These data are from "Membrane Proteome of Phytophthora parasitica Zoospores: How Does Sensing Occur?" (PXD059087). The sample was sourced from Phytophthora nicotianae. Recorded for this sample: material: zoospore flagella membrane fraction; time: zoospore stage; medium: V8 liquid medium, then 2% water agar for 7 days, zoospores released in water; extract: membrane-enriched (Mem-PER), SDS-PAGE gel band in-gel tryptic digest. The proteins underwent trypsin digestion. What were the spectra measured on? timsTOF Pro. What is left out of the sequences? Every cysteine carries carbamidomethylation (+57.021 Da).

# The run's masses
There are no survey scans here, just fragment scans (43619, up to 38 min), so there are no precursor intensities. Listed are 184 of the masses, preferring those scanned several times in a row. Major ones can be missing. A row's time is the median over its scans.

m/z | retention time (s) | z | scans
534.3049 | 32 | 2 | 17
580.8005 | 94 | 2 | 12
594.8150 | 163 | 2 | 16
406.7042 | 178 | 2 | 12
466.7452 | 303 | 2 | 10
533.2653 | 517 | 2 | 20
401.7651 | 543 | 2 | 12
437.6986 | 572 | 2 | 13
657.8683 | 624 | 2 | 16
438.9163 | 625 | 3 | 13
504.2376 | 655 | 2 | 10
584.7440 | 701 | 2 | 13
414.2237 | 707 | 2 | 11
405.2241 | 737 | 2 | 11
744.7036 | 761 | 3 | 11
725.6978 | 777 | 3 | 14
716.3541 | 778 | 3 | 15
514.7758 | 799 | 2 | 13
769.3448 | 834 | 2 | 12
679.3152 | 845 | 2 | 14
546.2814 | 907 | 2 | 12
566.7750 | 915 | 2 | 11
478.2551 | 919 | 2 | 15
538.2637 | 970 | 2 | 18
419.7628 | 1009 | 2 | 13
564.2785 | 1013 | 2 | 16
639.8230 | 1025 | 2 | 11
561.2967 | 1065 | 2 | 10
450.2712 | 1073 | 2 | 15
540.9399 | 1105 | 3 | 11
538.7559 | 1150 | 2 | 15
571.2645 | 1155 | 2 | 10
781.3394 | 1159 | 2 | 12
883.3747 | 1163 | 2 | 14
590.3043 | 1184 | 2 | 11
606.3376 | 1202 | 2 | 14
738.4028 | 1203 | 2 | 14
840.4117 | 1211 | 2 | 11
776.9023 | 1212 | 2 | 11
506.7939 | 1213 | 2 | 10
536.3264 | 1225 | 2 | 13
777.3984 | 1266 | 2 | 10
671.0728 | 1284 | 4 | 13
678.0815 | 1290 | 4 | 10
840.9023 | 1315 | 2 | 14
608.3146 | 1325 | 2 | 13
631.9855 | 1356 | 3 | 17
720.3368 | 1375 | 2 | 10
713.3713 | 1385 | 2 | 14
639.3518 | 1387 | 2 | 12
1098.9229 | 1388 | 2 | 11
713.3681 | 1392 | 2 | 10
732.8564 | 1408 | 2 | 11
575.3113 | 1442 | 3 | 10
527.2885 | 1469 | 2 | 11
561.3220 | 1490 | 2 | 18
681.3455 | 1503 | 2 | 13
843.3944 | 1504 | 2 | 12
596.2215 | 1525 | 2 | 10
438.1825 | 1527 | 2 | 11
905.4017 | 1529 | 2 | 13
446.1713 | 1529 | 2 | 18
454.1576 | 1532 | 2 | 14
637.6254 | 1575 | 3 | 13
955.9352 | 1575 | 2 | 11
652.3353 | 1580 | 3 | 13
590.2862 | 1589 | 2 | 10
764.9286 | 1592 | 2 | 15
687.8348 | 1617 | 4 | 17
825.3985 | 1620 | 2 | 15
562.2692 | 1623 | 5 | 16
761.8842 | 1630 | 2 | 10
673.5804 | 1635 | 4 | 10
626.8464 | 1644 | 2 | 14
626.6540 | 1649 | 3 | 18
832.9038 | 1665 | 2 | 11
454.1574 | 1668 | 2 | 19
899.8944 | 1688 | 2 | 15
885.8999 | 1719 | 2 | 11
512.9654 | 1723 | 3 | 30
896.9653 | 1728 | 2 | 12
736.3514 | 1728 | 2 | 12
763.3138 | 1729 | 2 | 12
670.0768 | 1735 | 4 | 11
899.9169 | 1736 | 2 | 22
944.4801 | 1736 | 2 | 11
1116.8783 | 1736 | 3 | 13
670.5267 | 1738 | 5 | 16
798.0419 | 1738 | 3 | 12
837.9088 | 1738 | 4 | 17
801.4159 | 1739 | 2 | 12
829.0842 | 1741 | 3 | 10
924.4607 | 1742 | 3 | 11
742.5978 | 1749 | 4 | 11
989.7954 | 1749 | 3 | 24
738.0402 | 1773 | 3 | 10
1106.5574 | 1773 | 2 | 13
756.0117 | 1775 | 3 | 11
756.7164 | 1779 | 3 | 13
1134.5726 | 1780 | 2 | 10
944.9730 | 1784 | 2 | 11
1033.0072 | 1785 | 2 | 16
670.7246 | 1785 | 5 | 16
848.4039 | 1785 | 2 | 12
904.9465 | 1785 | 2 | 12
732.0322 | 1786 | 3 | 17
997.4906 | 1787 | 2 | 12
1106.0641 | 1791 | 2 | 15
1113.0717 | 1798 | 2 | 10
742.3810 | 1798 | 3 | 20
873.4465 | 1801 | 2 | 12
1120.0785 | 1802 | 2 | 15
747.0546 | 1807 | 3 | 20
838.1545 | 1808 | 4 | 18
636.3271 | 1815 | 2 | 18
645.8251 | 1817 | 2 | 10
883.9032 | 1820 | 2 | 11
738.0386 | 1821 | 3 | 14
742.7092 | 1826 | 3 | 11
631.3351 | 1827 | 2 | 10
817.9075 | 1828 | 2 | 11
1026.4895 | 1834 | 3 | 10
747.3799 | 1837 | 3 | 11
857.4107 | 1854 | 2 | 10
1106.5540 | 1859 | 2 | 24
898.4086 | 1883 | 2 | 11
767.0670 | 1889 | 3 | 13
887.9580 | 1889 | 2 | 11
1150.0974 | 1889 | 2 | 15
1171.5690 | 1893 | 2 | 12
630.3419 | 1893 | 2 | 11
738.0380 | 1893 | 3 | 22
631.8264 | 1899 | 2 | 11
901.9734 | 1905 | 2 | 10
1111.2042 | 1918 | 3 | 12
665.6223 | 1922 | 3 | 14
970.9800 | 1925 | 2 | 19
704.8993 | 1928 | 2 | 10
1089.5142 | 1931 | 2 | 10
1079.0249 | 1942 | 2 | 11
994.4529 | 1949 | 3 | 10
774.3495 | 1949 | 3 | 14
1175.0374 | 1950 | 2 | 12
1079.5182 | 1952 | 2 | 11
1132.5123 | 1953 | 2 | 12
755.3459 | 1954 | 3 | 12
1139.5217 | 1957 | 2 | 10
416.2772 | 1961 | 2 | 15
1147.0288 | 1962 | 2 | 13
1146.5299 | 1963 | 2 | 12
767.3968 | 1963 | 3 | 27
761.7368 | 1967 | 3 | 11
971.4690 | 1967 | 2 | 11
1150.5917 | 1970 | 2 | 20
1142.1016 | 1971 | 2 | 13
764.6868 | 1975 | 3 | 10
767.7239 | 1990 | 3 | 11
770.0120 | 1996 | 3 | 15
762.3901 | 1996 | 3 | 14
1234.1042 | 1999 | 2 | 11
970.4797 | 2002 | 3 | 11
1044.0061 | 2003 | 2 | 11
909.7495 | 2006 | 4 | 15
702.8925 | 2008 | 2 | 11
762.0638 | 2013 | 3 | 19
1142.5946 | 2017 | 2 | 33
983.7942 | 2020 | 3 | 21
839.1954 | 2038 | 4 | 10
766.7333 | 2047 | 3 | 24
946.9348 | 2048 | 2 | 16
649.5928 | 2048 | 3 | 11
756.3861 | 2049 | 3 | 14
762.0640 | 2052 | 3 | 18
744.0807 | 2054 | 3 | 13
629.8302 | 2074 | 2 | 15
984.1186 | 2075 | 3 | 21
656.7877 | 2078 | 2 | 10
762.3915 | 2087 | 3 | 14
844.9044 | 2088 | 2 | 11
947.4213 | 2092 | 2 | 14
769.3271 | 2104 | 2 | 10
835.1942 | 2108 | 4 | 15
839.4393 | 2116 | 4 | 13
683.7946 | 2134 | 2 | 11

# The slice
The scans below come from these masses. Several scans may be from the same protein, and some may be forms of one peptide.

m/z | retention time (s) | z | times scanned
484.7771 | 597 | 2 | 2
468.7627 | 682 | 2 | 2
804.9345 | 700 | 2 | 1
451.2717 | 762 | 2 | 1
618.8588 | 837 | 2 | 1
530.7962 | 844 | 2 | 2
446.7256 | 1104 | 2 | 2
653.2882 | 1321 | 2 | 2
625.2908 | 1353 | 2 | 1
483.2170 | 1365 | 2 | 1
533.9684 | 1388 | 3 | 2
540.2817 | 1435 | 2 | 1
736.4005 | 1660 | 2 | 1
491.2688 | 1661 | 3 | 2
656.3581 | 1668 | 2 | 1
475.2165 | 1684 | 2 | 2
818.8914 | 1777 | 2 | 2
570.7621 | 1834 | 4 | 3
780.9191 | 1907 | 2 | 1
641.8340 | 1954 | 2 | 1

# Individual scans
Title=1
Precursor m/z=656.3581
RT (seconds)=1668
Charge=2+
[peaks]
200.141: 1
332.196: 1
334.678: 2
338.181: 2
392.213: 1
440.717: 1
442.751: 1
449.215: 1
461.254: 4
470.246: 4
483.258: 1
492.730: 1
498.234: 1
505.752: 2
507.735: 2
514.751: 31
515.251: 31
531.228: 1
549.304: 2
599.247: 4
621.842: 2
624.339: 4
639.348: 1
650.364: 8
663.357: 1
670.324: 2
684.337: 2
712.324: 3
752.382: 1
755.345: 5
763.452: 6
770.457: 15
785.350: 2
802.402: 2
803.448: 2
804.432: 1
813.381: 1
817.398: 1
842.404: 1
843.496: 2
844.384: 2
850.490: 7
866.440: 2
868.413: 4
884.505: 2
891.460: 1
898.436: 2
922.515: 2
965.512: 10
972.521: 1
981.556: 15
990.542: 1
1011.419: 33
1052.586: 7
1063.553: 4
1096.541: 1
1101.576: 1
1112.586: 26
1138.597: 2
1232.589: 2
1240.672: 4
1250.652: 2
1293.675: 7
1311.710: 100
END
Peaks accounted for:
mz,ion
549.304,y4
650.364,y5 +T
763.452,y6 +L
850.490,y7 +S
965.512,y8 +D
483.258,y8(2+)
1112.586,y9 +F
1240.672,y10 +K
200.141,b2 +AK
891.460,b8
990.542,b9 +V
972.521,b9-H2O
1311.710,p
Best candidate: AKFDSLTQVFR
How sure: secure, 99%
Could also be: -
Probably mixed in: LFAPNPVLAQSR (2+, m/z 656.88): y7 770.457, y8 884.505, y9 981.556, y10 1052.586

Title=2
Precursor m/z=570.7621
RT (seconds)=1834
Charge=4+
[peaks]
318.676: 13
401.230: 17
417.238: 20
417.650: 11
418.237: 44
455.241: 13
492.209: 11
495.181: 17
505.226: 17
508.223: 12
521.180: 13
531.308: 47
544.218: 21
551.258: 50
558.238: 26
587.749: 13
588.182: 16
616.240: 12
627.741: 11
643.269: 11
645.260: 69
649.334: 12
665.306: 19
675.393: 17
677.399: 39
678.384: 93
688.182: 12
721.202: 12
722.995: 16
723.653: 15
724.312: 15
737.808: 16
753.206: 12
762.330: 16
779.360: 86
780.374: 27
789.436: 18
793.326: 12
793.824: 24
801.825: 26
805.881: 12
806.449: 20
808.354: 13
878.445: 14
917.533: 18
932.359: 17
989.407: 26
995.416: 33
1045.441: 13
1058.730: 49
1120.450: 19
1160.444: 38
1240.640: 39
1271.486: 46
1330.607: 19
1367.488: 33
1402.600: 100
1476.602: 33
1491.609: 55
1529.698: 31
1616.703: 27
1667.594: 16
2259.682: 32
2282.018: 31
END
Peaks accounted for: nothing assigned
Best candidate: none found

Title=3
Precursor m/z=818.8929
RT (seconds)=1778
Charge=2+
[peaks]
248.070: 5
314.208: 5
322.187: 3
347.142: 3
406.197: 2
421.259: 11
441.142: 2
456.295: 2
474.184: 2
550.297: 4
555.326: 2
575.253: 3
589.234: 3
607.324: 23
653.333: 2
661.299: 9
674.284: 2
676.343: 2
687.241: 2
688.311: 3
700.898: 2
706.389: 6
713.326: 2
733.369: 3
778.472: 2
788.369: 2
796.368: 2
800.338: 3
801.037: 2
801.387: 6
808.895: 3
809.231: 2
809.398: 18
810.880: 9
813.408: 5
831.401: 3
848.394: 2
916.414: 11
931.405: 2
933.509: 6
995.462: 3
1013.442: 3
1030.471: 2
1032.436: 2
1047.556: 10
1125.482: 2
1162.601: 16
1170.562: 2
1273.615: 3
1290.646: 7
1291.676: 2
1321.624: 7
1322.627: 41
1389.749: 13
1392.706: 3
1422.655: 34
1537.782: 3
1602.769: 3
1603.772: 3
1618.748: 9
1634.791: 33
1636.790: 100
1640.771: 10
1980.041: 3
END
Peaks accounted for:
mz,ion
322.187,y2 +FR
421.259,y3 +V
550.297,y4 +E
607.324,y5 +G
706.389,y6 +V
933.509,y8 +IN
1047.556,y9 +N
1162.601,y10 +D
1290.646,y11 +Q
248.070,b2 +SC
347.142,b3 +V
931.405,b8
1030.471,b9 +V
1273.615,y11-NH3
687.241,b6-NH3
800.338,b7-NH3
1013.442,b9-NH3
Best candidate: SCVQDNINVGEVFR
How sure: secure, 99%
Could also be: -

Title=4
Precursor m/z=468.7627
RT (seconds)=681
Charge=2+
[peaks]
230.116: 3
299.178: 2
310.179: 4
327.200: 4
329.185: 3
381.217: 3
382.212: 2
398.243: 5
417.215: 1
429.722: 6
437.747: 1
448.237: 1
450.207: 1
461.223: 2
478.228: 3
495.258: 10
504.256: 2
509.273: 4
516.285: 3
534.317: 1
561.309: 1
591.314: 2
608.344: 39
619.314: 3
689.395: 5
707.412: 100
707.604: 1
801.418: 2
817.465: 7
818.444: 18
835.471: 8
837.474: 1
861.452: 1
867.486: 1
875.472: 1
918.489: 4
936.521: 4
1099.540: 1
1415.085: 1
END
Peaks accounted for:
mz,ion
310.179,y2 +YK
381.217,y3 +A
495.258,y4 +N
608.344,y5 +L
707.412,y6 +V
835.471,y7 +Q
230.116,b2 +TQ
329.185,b3 +V
478.228,y4-NH3
591.314,y5-NH3
818.444,y7-NH3
936.521,p
398.243,int VLNA
Best candidate: TQVLNAYK
How sure: secure, 99%
Could also be: -

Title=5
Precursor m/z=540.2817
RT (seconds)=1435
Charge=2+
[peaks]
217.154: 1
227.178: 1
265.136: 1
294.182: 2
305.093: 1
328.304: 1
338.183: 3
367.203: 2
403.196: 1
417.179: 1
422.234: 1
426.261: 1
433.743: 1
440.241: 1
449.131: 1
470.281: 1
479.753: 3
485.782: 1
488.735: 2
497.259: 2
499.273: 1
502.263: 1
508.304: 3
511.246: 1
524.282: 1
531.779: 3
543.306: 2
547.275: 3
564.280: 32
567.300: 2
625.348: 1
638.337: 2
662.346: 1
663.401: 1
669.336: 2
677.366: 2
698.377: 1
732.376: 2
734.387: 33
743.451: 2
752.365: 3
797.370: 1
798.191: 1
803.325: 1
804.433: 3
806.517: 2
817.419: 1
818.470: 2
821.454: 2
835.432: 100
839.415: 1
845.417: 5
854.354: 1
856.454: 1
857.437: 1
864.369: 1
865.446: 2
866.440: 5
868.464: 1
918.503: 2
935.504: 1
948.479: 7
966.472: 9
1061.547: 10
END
Peaks accounted for:
mz,ion
338.183,y2 +YR
564.280,y4 +PE
677.366,y5 +L
734.387,y6 +G
835.432,y7 +T
966.472,y8 +M
403.196,b4
817.419,y7-H2O
Best candidate: LMTGLPEYR
How sure: secure, 99%
Could also be: -

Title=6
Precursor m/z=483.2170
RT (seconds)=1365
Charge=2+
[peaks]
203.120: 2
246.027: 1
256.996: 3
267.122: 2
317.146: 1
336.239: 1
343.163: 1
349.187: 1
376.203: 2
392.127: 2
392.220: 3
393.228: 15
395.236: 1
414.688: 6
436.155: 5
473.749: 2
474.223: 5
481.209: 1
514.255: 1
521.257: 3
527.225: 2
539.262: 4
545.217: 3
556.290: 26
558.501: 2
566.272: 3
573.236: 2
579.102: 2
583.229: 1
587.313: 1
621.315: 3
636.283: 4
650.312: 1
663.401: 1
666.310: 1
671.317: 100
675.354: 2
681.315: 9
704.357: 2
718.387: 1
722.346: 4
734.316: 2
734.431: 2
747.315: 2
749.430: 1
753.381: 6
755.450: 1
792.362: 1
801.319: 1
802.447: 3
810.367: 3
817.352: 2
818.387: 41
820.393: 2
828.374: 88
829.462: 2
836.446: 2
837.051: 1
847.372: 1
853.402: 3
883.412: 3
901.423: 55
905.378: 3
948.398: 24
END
Peaks accounted for:
mz,ion
393.228,y3 +FAR
556.290,y4 +Y
671.317,y5 +D
818.387,y6 +F
376.203,y3-NH3
539.262,y4-NH3
392.127,b3-H2O
573.236,int FDYF
Best candidate: M(ox)FDYFAR
How sure: probable, 95%
Could also be: -

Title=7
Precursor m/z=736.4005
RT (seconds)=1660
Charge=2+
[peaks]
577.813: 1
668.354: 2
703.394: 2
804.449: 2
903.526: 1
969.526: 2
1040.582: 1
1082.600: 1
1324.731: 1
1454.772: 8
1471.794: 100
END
Peaks accounted for:
mz,ion
703.394,y6
804.449,y7 +T
903.526,y8 +V
1040.582,y9 +H
577.813,y10(2+) +N
1324.731,y12 +GL
668.354,b6
969.526,b9 +TSL
1082.600,b10 +I
1471.794,p
Best candidate: FGLNHVTSLIENK
How sure: probable, 90%
Could also be: -

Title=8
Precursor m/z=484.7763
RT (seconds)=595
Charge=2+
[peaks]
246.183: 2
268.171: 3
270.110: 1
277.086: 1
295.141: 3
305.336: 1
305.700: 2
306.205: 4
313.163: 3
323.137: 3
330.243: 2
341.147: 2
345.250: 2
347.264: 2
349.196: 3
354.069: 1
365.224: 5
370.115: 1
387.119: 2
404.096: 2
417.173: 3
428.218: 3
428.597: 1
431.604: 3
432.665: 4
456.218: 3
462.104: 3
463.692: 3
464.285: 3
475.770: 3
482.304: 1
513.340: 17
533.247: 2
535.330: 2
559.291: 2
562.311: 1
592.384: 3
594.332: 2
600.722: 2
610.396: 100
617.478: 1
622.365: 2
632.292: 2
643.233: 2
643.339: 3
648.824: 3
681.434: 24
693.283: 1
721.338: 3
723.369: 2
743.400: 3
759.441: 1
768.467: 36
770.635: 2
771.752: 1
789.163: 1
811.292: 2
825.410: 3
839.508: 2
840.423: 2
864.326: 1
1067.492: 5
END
Peaks accounted for:
mz,ion
246.183,y2 +VK
345.250,y3 +V
513.340,y5 +PA
610.396,y6 +P
305.700,y6(2+)
681.434,y7 +A
768.467,y8 +S
839.508,y9 +A
456.218,b5
723.369,b8 +PAV
270.110,b3-H2O
341.147,b4-H2O
428.218,a5
475.770,p-H2O(2+)
Best candidate: EASAPPAVVK
How sure: secure, 99%
Could also be: -

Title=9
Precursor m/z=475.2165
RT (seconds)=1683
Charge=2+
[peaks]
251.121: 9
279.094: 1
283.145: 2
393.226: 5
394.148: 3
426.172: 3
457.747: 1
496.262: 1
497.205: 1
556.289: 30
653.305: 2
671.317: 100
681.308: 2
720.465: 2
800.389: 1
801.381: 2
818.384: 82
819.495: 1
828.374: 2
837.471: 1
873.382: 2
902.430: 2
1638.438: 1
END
Against scan 6, the neutral mass is about 16.00 Da lighter. Recurring here: that scan's y3, y4, y5 and y6.
Peaks accounted for:
mz,ion
393.226,y3 +FAR
556.289,y4 +Y
671.317,y5 +D
818.384,y6 +F
394.148,b3 +MFD
653.305,y5-H2O
251.121,a2
497.205,int DYFA
Best candidate: MFDYFAR
How sure: secure, 99%
Could also be: -

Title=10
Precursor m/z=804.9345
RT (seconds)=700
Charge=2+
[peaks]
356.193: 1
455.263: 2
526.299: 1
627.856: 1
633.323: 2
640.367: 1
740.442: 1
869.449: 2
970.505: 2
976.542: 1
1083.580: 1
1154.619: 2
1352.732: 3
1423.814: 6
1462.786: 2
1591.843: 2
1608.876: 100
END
Peaks accounted for:
mz,ion
633.323,y5
869.449,y7 +HV
970.505,y8 +T
1083.580,y9 +L
1154.619,y10 +A
356.193,b4
455.263,b5 +V
526.299,b6 +A
740.442,b8 +LT
1462.786,b14
1608.876,p
Best candidate: NAAVVALTHVNKEDK
How sure: probable, 90%
Could also be: -

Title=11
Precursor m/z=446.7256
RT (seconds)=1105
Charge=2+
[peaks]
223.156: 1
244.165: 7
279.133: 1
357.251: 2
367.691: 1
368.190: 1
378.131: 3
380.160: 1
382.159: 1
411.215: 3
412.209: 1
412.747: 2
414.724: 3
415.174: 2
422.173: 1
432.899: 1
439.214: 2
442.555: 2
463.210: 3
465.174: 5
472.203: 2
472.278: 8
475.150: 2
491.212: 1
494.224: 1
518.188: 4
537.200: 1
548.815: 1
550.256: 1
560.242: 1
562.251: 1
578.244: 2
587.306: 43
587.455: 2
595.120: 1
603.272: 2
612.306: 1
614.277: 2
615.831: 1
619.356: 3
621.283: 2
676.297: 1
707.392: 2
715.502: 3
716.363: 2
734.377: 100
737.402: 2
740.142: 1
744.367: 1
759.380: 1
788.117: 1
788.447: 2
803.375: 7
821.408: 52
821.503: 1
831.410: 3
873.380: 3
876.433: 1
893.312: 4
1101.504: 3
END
Peaks accounted for:
mz,ion
244.165,y2 +PK
357.251,y3 +L
472.278,y4 +D
587.306,y5 +D
734.377,y6 +F
367.691,y6(2+)
821.408,y7 +S
716.363,y6-H2O
518.188,b5-H2O
378.131,int FDD
491.212,int FDDL
Best candidate: ASFDDLPK
How sure: secure, 99%
Could also be: -

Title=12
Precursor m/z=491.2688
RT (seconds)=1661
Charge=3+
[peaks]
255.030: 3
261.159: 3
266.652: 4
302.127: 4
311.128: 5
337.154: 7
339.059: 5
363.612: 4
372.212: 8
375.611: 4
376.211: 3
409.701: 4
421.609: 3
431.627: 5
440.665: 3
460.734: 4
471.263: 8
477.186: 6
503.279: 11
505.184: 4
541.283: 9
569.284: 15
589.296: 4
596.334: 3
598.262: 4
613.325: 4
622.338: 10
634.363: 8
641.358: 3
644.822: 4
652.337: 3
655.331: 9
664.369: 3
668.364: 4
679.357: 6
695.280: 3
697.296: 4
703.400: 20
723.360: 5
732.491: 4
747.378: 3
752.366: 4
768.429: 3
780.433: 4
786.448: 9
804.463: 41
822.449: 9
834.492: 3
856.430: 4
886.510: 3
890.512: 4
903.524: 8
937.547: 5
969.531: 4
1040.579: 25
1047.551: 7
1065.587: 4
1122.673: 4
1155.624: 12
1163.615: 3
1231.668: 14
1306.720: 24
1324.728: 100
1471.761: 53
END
Same neutral mass as scan 7, at another charge and at about the same time. Shared peaks include that scan's b6, b9, y6, y7, y8, y9 and y12.
Peaks accounted for:
mz,ion
261.159,y2 +NK
503.279,y4 +IE
703.400,y6 +SL
804.463,y7 +T
903.524,y8 +V
1040.579,y9 +H
634.363,y11(2+) +LN
1324.728,y12 +G
569.284,b5
668.364,b6 +V
856.430,b8 +TS
969.531,b9 +L
786.448,y7-H2O
886.510,y8-NH3
1306.720,y12-H2O
752.366,b7-NH3
1065.587,b10-NH3
Best candidate: FGLNHVTSLIENK
How sure: secure, 99%
Could also be: -

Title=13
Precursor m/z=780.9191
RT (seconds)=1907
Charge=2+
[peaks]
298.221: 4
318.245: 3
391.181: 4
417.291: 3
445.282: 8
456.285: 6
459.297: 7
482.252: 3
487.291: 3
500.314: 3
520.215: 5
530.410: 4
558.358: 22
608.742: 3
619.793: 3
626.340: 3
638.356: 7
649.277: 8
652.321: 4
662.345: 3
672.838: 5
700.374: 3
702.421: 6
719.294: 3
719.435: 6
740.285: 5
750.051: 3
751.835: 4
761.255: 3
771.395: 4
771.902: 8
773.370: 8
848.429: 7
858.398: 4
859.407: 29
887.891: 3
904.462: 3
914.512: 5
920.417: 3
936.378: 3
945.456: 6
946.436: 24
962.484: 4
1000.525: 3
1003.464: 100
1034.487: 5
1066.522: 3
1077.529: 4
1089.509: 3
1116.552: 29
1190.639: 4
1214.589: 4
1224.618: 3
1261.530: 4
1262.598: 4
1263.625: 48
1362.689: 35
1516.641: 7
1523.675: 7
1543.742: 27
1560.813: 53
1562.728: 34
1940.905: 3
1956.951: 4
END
Peaks accounted for:
mz,ion
391.181,y3 +DEK
520.215,y4 +E
649.277,y5 +E
859.407,y7 +PI
946.436,y8 +S
1003.464,y9 +G
1116.552,y10 +I
1263.625,y11 +F
1362.689,y12 +V
445.282,b4
558.358,b5 +I
702.421,b7 +GS
672.838,y12-H2O(2+)
771.902,p-H2O(2+)
1560.813,p
459.297,int VVFI
Best candidate: VVVFIGSPIEEDEK
How sure: secure, 99%
Could also be: -

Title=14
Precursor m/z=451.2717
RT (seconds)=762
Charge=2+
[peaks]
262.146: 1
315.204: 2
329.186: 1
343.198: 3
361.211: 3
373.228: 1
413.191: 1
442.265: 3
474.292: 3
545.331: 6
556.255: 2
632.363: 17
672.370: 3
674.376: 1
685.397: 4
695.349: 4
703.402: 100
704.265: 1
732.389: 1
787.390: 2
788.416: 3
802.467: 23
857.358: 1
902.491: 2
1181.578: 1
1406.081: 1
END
Peaks accounted for:
mz,ion
361.211,y3 +VDK
474.292,y4 +I
545.331,y5 +A
632.363,y6 +S
703.402,y7 +A
802.467,y8 +V
343.198,y3-H2O
685.397,y7-H2O
442.265,p-H2O(2+)
Best candidate: VVASAIVDK
How sure: secure, 99%
Could also be: -

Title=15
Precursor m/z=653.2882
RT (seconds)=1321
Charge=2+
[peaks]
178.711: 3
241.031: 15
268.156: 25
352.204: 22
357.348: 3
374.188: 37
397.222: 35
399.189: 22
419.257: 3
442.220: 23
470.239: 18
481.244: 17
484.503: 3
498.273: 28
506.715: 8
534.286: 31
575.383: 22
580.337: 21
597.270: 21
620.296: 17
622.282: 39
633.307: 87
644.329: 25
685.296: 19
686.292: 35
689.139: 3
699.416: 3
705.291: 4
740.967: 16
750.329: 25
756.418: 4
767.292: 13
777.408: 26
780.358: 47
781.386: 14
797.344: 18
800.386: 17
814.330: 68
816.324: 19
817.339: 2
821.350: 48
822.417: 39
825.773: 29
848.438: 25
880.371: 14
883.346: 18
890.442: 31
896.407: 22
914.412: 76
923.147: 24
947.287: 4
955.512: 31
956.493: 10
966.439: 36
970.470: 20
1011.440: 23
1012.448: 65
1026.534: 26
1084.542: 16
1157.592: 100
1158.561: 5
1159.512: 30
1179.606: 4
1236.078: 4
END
Peaks accounted for: nothing assigned
Best candidate: no confident match

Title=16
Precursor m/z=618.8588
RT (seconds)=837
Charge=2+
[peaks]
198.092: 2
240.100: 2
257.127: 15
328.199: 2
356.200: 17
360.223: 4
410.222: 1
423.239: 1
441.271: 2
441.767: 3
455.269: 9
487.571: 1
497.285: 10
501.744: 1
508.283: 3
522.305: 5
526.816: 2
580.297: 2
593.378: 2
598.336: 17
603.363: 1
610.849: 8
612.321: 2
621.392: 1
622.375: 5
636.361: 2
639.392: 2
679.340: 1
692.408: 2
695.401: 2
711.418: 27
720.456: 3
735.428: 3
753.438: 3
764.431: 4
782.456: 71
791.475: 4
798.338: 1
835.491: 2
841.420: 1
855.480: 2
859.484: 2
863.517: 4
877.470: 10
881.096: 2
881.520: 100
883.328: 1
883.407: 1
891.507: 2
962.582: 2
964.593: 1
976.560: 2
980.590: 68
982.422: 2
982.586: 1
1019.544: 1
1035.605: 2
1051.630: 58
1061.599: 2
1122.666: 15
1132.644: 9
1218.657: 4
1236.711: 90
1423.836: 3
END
Relative to scan 10, the neutral mass is about 372.15 Da lighter. Recurring here: that scan's b5. Moved by the same mass: that scan's y7 to 497.285 (y4 here), y9 to 711.418 (y6 here), y10 to 782.456 (y7 here).
Peaks accounted for:
mz,ion
360.223,y3 +VNK
497.285,y4 +H
598.336,y5 +T
711.418,y6 +L
782.456,y7 +A
881.520,y8 +V
441.271,y8(2+)
980.590,y9 +V
1051.630,y10 +A
1122.666,y11 +A
257.127,b3 +NAA
455.269,b5 +VV
639.392,b7 +AL
976.560,b10 +THV
764.431,y7-H2O
863.517,y8-H2O
962.582,y9-H2O
240.100,b3-NH3
508.283,b6-H2O
859.484,b9-H2O
1236.711,p
423.239,int ALTH
Best candidate: NAAVVALTHVNK
How sure: secure, 99%
Could also be: -

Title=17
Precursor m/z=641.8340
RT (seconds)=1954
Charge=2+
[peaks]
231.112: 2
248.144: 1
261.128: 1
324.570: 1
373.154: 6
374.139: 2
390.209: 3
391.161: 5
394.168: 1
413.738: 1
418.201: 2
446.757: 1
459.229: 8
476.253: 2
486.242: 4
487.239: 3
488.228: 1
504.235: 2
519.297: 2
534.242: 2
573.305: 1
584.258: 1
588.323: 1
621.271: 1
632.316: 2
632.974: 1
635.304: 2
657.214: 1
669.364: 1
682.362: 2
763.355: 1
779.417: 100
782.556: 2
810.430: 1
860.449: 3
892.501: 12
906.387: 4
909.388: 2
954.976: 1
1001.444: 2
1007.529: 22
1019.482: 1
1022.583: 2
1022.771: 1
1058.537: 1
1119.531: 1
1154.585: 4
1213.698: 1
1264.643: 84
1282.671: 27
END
Peaks accounted for:
mz,ion
519.297,y4
682.362,y5 +Y
779.417,y6 +P
390.209,y6(2+)
892.501,y7 +I
446.757,y7(2+)
1007.529,y8 +D
1154.585,y9 +F
391.161,b3 +QFD
373.154,b3-H2O
374.139,b3-NH3
486.242,b4-H2O
906.387,b7-H2O
1019.482,b8-H2O
1119.531,b9-NH3
248.144,a2
534.242,int IPYC
Best candidate: QFDIPYCIVK
How sure: secure, 99%
Could also be: -

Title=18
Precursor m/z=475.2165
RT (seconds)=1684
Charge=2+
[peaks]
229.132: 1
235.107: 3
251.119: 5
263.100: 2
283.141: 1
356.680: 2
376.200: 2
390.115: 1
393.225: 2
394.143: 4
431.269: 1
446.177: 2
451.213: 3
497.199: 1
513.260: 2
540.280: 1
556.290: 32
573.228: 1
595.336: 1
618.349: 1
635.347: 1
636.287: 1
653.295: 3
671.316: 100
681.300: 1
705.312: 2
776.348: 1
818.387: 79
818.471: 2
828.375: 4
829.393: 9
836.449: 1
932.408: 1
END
Same precursor as scan 9 and at about the same time. Shared peaks include scan 9's b3, y3, y4, y5 and y6.
Peaks accounted for:
mz,ion
393.225,y3 +FAR
556.290,y4 +Y
671.316,y5 +D
818.387,y6 +F
394.143,b3 +MFD
229.132,y2-NH3
376.200,y3-NH3
251.119,a2
Best candidate: MFDYFAR
How sure: secure, 99%
Could also be: -

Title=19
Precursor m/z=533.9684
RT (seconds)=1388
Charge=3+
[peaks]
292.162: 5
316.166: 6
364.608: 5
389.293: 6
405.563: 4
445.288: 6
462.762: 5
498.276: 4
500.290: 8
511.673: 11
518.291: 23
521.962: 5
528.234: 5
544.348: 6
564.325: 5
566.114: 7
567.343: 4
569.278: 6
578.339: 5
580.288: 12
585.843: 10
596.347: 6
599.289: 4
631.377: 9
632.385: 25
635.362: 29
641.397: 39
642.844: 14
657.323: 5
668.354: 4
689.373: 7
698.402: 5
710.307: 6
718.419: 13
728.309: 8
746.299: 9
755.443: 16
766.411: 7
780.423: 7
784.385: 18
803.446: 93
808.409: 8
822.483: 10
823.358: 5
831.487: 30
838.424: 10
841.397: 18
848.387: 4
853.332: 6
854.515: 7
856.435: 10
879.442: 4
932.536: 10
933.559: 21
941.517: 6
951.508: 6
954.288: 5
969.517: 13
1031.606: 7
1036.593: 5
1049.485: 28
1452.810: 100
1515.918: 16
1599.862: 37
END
Compared with scan 7, the neutral mass is about 128.10 Da heavier. Shared peaks include scan 7's b6 and b9. Shifted by that mass: that scan's y6 to 831.487 (y7 here), y7 to 932.536 (y8 here), y8 to 1031.606 (y9 here), y12 to 1452.810 (y13 here).
Peaks accounted for:
mz,ion
518.291,y4
631.377,y5 +I
831.487,y7 +SL
932.536,y8 +T
1031.606,y9 +V
698.402,y12(2+) +LNH
1452.810,y13 +G
569.278,b5
668.354,b6 +V
856.435,b8 +TS
969.517,b9 +L
500.290,y4-H2O
838.424,b8-H2O
951.508,b9-H2O
941.517,a9
Best candidate: FGLNHVTSLIENKK
How sure: secure, 99%
Could also be: -

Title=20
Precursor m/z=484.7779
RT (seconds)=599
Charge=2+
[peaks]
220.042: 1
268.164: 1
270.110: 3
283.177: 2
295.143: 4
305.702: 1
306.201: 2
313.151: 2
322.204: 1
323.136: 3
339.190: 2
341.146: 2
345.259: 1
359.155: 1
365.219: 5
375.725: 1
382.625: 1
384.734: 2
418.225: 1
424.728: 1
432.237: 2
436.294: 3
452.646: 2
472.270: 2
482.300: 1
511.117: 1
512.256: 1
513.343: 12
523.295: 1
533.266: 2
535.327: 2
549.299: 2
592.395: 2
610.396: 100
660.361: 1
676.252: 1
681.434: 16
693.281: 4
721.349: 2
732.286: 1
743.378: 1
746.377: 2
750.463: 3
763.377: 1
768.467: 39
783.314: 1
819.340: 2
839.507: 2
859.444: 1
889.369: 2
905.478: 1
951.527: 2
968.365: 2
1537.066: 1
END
The same precursor as scan 8 and at about the same time. Shared peaks include scan 8's y5, y6, y6(2+), y7, y8 and y9.
Peaks accounted for:
mz,ion
513.343,y5
610.396,y6 +P
305.702,y6(2+)
681.434,y7 +A
768.467,y8 +S
384.734,y8(2+)
839.507,y9 +A
359.155,b4
750.463,y8-H2O
270.110,b3-H2O
341.146,b4-H2O
365.219,int PPAV
Best candidate: EASAPPAVVK
How sure: secure, 99%
Could also be: -

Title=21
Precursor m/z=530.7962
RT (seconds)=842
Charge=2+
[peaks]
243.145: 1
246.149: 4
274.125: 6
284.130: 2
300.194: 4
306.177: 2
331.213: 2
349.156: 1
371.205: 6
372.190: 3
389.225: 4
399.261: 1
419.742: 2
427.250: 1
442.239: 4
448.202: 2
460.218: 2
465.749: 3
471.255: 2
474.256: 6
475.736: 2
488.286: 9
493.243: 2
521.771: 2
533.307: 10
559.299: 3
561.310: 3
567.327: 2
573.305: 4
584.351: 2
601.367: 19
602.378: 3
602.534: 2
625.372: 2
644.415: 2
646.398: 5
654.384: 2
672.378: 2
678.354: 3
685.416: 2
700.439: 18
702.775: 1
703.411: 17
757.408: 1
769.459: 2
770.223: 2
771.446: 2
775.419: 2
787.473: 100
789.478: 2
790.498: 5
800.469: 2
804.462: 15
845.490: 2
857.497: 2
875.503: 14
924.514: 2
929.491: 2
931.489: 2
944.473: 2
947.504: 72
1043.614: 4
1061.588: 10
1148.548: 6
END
Peaks accounted for:
mz,ion
488.286,y4
601.367,y5 +L
700.439,y6 +V
787.473,y7 +S
947.504,y8 +C
474.256,y8(2+)
274.125,b2 +IC
573.305,b5 +SVL
672.378,b6 +V
243.145,y2-H2O
371.205,y3-H2O
372.190,y3-NH3
471.255,y4-NH3
769.459,y7-H2O
929.491,y8-H2O
300.194,int SVL
399.261,int SVLV
Best candidate: ICSVLVQNK
How sure: secure, 99%
Could also be: -

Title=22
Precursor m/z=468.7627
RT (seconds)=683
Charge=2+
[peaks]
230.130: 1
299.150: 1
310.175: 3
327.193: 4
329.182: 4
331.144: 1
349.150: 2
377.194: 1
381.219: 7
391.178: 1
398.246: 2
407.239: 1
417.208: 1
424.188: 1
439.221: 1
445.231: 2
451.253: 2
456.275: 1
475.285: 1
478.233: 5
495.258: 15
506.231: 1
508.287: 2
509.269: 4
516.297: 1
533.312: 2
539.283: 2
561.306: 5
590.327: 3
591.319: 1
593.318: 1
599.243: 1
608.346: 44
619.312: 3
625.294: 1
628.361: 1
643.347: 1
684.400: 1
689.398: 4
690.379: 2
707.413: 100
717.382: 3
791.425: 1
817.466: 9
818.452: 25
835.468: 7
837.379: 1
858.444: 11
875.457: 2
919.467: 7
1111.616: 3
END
The same precursor as scan 4 and at about the same time. Recurring here: that scan's b3, y2, y3, y4, y5, y6 and y7.
Peaks accounted for:
mz,ion
310.175,y2 +YK
381.219,y3 +A
495.258,y4 +N
608.346,y5 +L
707.413,y6 +V
835.468,y7 +Q
329.182,b3 +TQV
478.233,y4-NH3
591.319,y5-NH3
690.379,y6-NH3
818.452,y7-NH3
539.283,b5-NH3
349.150,int NAY
Best candidate: TQVLNAYK
How sure: secure, 99%
Could also be: -

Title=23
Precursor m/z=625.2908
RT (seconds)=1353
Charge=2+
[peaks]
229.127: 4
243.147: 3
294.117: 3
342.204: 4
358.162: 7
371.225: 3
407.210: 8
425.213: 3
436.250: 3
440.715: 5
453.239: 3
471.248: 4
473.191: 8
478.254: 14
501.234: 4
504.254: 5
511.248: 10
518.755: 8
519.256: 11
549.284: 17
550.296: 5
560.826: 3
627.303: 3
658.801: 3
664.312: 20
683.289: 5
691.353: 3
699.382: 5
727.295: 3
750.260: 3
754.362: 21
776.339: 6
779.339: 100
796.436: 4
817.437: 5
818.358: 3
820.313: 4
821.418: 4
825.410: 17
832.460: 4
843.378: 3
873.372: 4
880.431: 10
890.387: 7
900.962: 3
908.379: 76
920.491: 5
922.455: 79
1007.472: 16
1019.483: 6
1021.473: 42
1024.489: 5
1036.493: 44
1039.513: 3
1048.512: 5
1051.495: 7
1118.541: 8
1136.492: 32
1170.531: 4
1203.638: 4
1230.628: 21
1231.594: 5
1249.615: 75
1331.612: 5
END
Peaks accounted for:
mz,ion
407.210,y3 +MTR
549.284,y5 +AA
664.312,y6 +D
779.339,y7 +D
908.379,y8 +E
1021.473,y9 +L
1136.492,y10 +D
342.204,b3 +IDL
471.248,b4 +E
843.378,b8
453.239,b4-H2O
683.289,b6-H2O
358.162,int DLE
473.191,int DLED
Best candidate: IDLEDDAAMTR
How sure: secure, 99%
Could also be: -

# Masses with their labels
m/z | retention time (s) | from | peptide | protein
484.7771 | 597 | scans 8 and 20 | EASAPPAVVK | 60S ribosomal protein L7a (W2IJC0)
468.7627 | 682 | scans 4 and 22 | TQVLNAYK | 26S protease regulatory subunit 10B (W2LCC5)
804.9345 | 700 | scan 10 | NAAVVALTHVNKEDK | 60S ribosomal protein L7a (W2IJC0)
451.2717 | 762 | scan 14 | VVASAIVDK | 26S protease regulatory subunit 10B (W2LCC5)
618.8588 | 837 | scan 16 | NAAVVALTHVNK | 60S ribosomal protein L7a (W2IJC0)
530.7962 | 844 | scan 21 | ICSVLVQNK | Ras-related protein Rab-23 (A0A0W8CA01)
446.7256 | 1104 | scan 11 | ASFDDLPK | Ras-related protein Rab-23 (A0A0W8CA01)
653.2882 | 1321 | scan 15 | no label | -
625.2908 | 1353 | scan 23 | IDLEDDAAMTR | Ras-related protein Rab-23 (A0A0W8CA01)
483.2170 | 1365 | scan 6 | M(ox)FDYFAR | Ras-related protein Rab-23 (A0A0W8CA01)
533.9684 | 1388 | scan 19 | FGLNHVTSLIENKK | 60S ribosomal protein L7a (W2IJC0)
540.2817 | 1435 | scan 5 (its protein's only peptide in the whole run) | LMTGLPEYR | Uracil catabolism protein 4 (W2NIR4) (rests on one peptide)
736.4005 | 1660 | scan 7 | FGLNHVTSLIENK | 60S ribosomal protein L7a (W2IJC0)
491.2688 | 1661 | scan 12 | FGLNHVTSLIENK | 60S ribosomal protein L7a (W2IJC0)
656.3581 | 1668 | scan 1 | AKFDSLTQVFR | 60S ribosomal protein L7a (W2IJC0)
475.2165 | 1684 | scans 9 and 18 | MFDYFAR | Ras-related protein Rab-23 (A0A0W8CA01)
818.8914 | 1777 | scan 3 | SCVQDNINVGEVFR | Ras-related protein Rab-23 (A0A0W8CA01)
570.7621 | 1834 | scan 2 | no label | -
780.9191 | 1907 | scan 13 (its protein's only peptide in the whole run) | VVVFIGSPIEEDEK | 26S proteasome regulatory subunit RPN10 (W2MF94) (rests on one peptide)
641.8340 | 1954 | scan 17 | QFDIPYCIVK | 60S ribosomal protein L7a (W2IJC0)

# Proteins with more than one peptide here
- Scans 1, 7, 8, 10, 12, 16, 17, 19 and 20: 7 peptides of 60S ribosomal protein L7a (AM587_10014639, W2IJC0). These scans cover residues 125-148, 173-182 and 195-220 of its 263 residues.
- Scans 3, 6, 9, 11, 18, 21 and 23: 5 peptides of Ras-related protein Rab-23 (AM587_10012042, A0A0W8CA01). These scans cover residues 1-7, 169-176, 188-207 and 224-237 of its 420 residues.
- Scans 4, 14 and 22: 2 peptides of 26S protease regulatory subunit 10B (AM587_10011281, W2LCC5). These scans cover residues 11-18 and 203-211 of its 394 residues.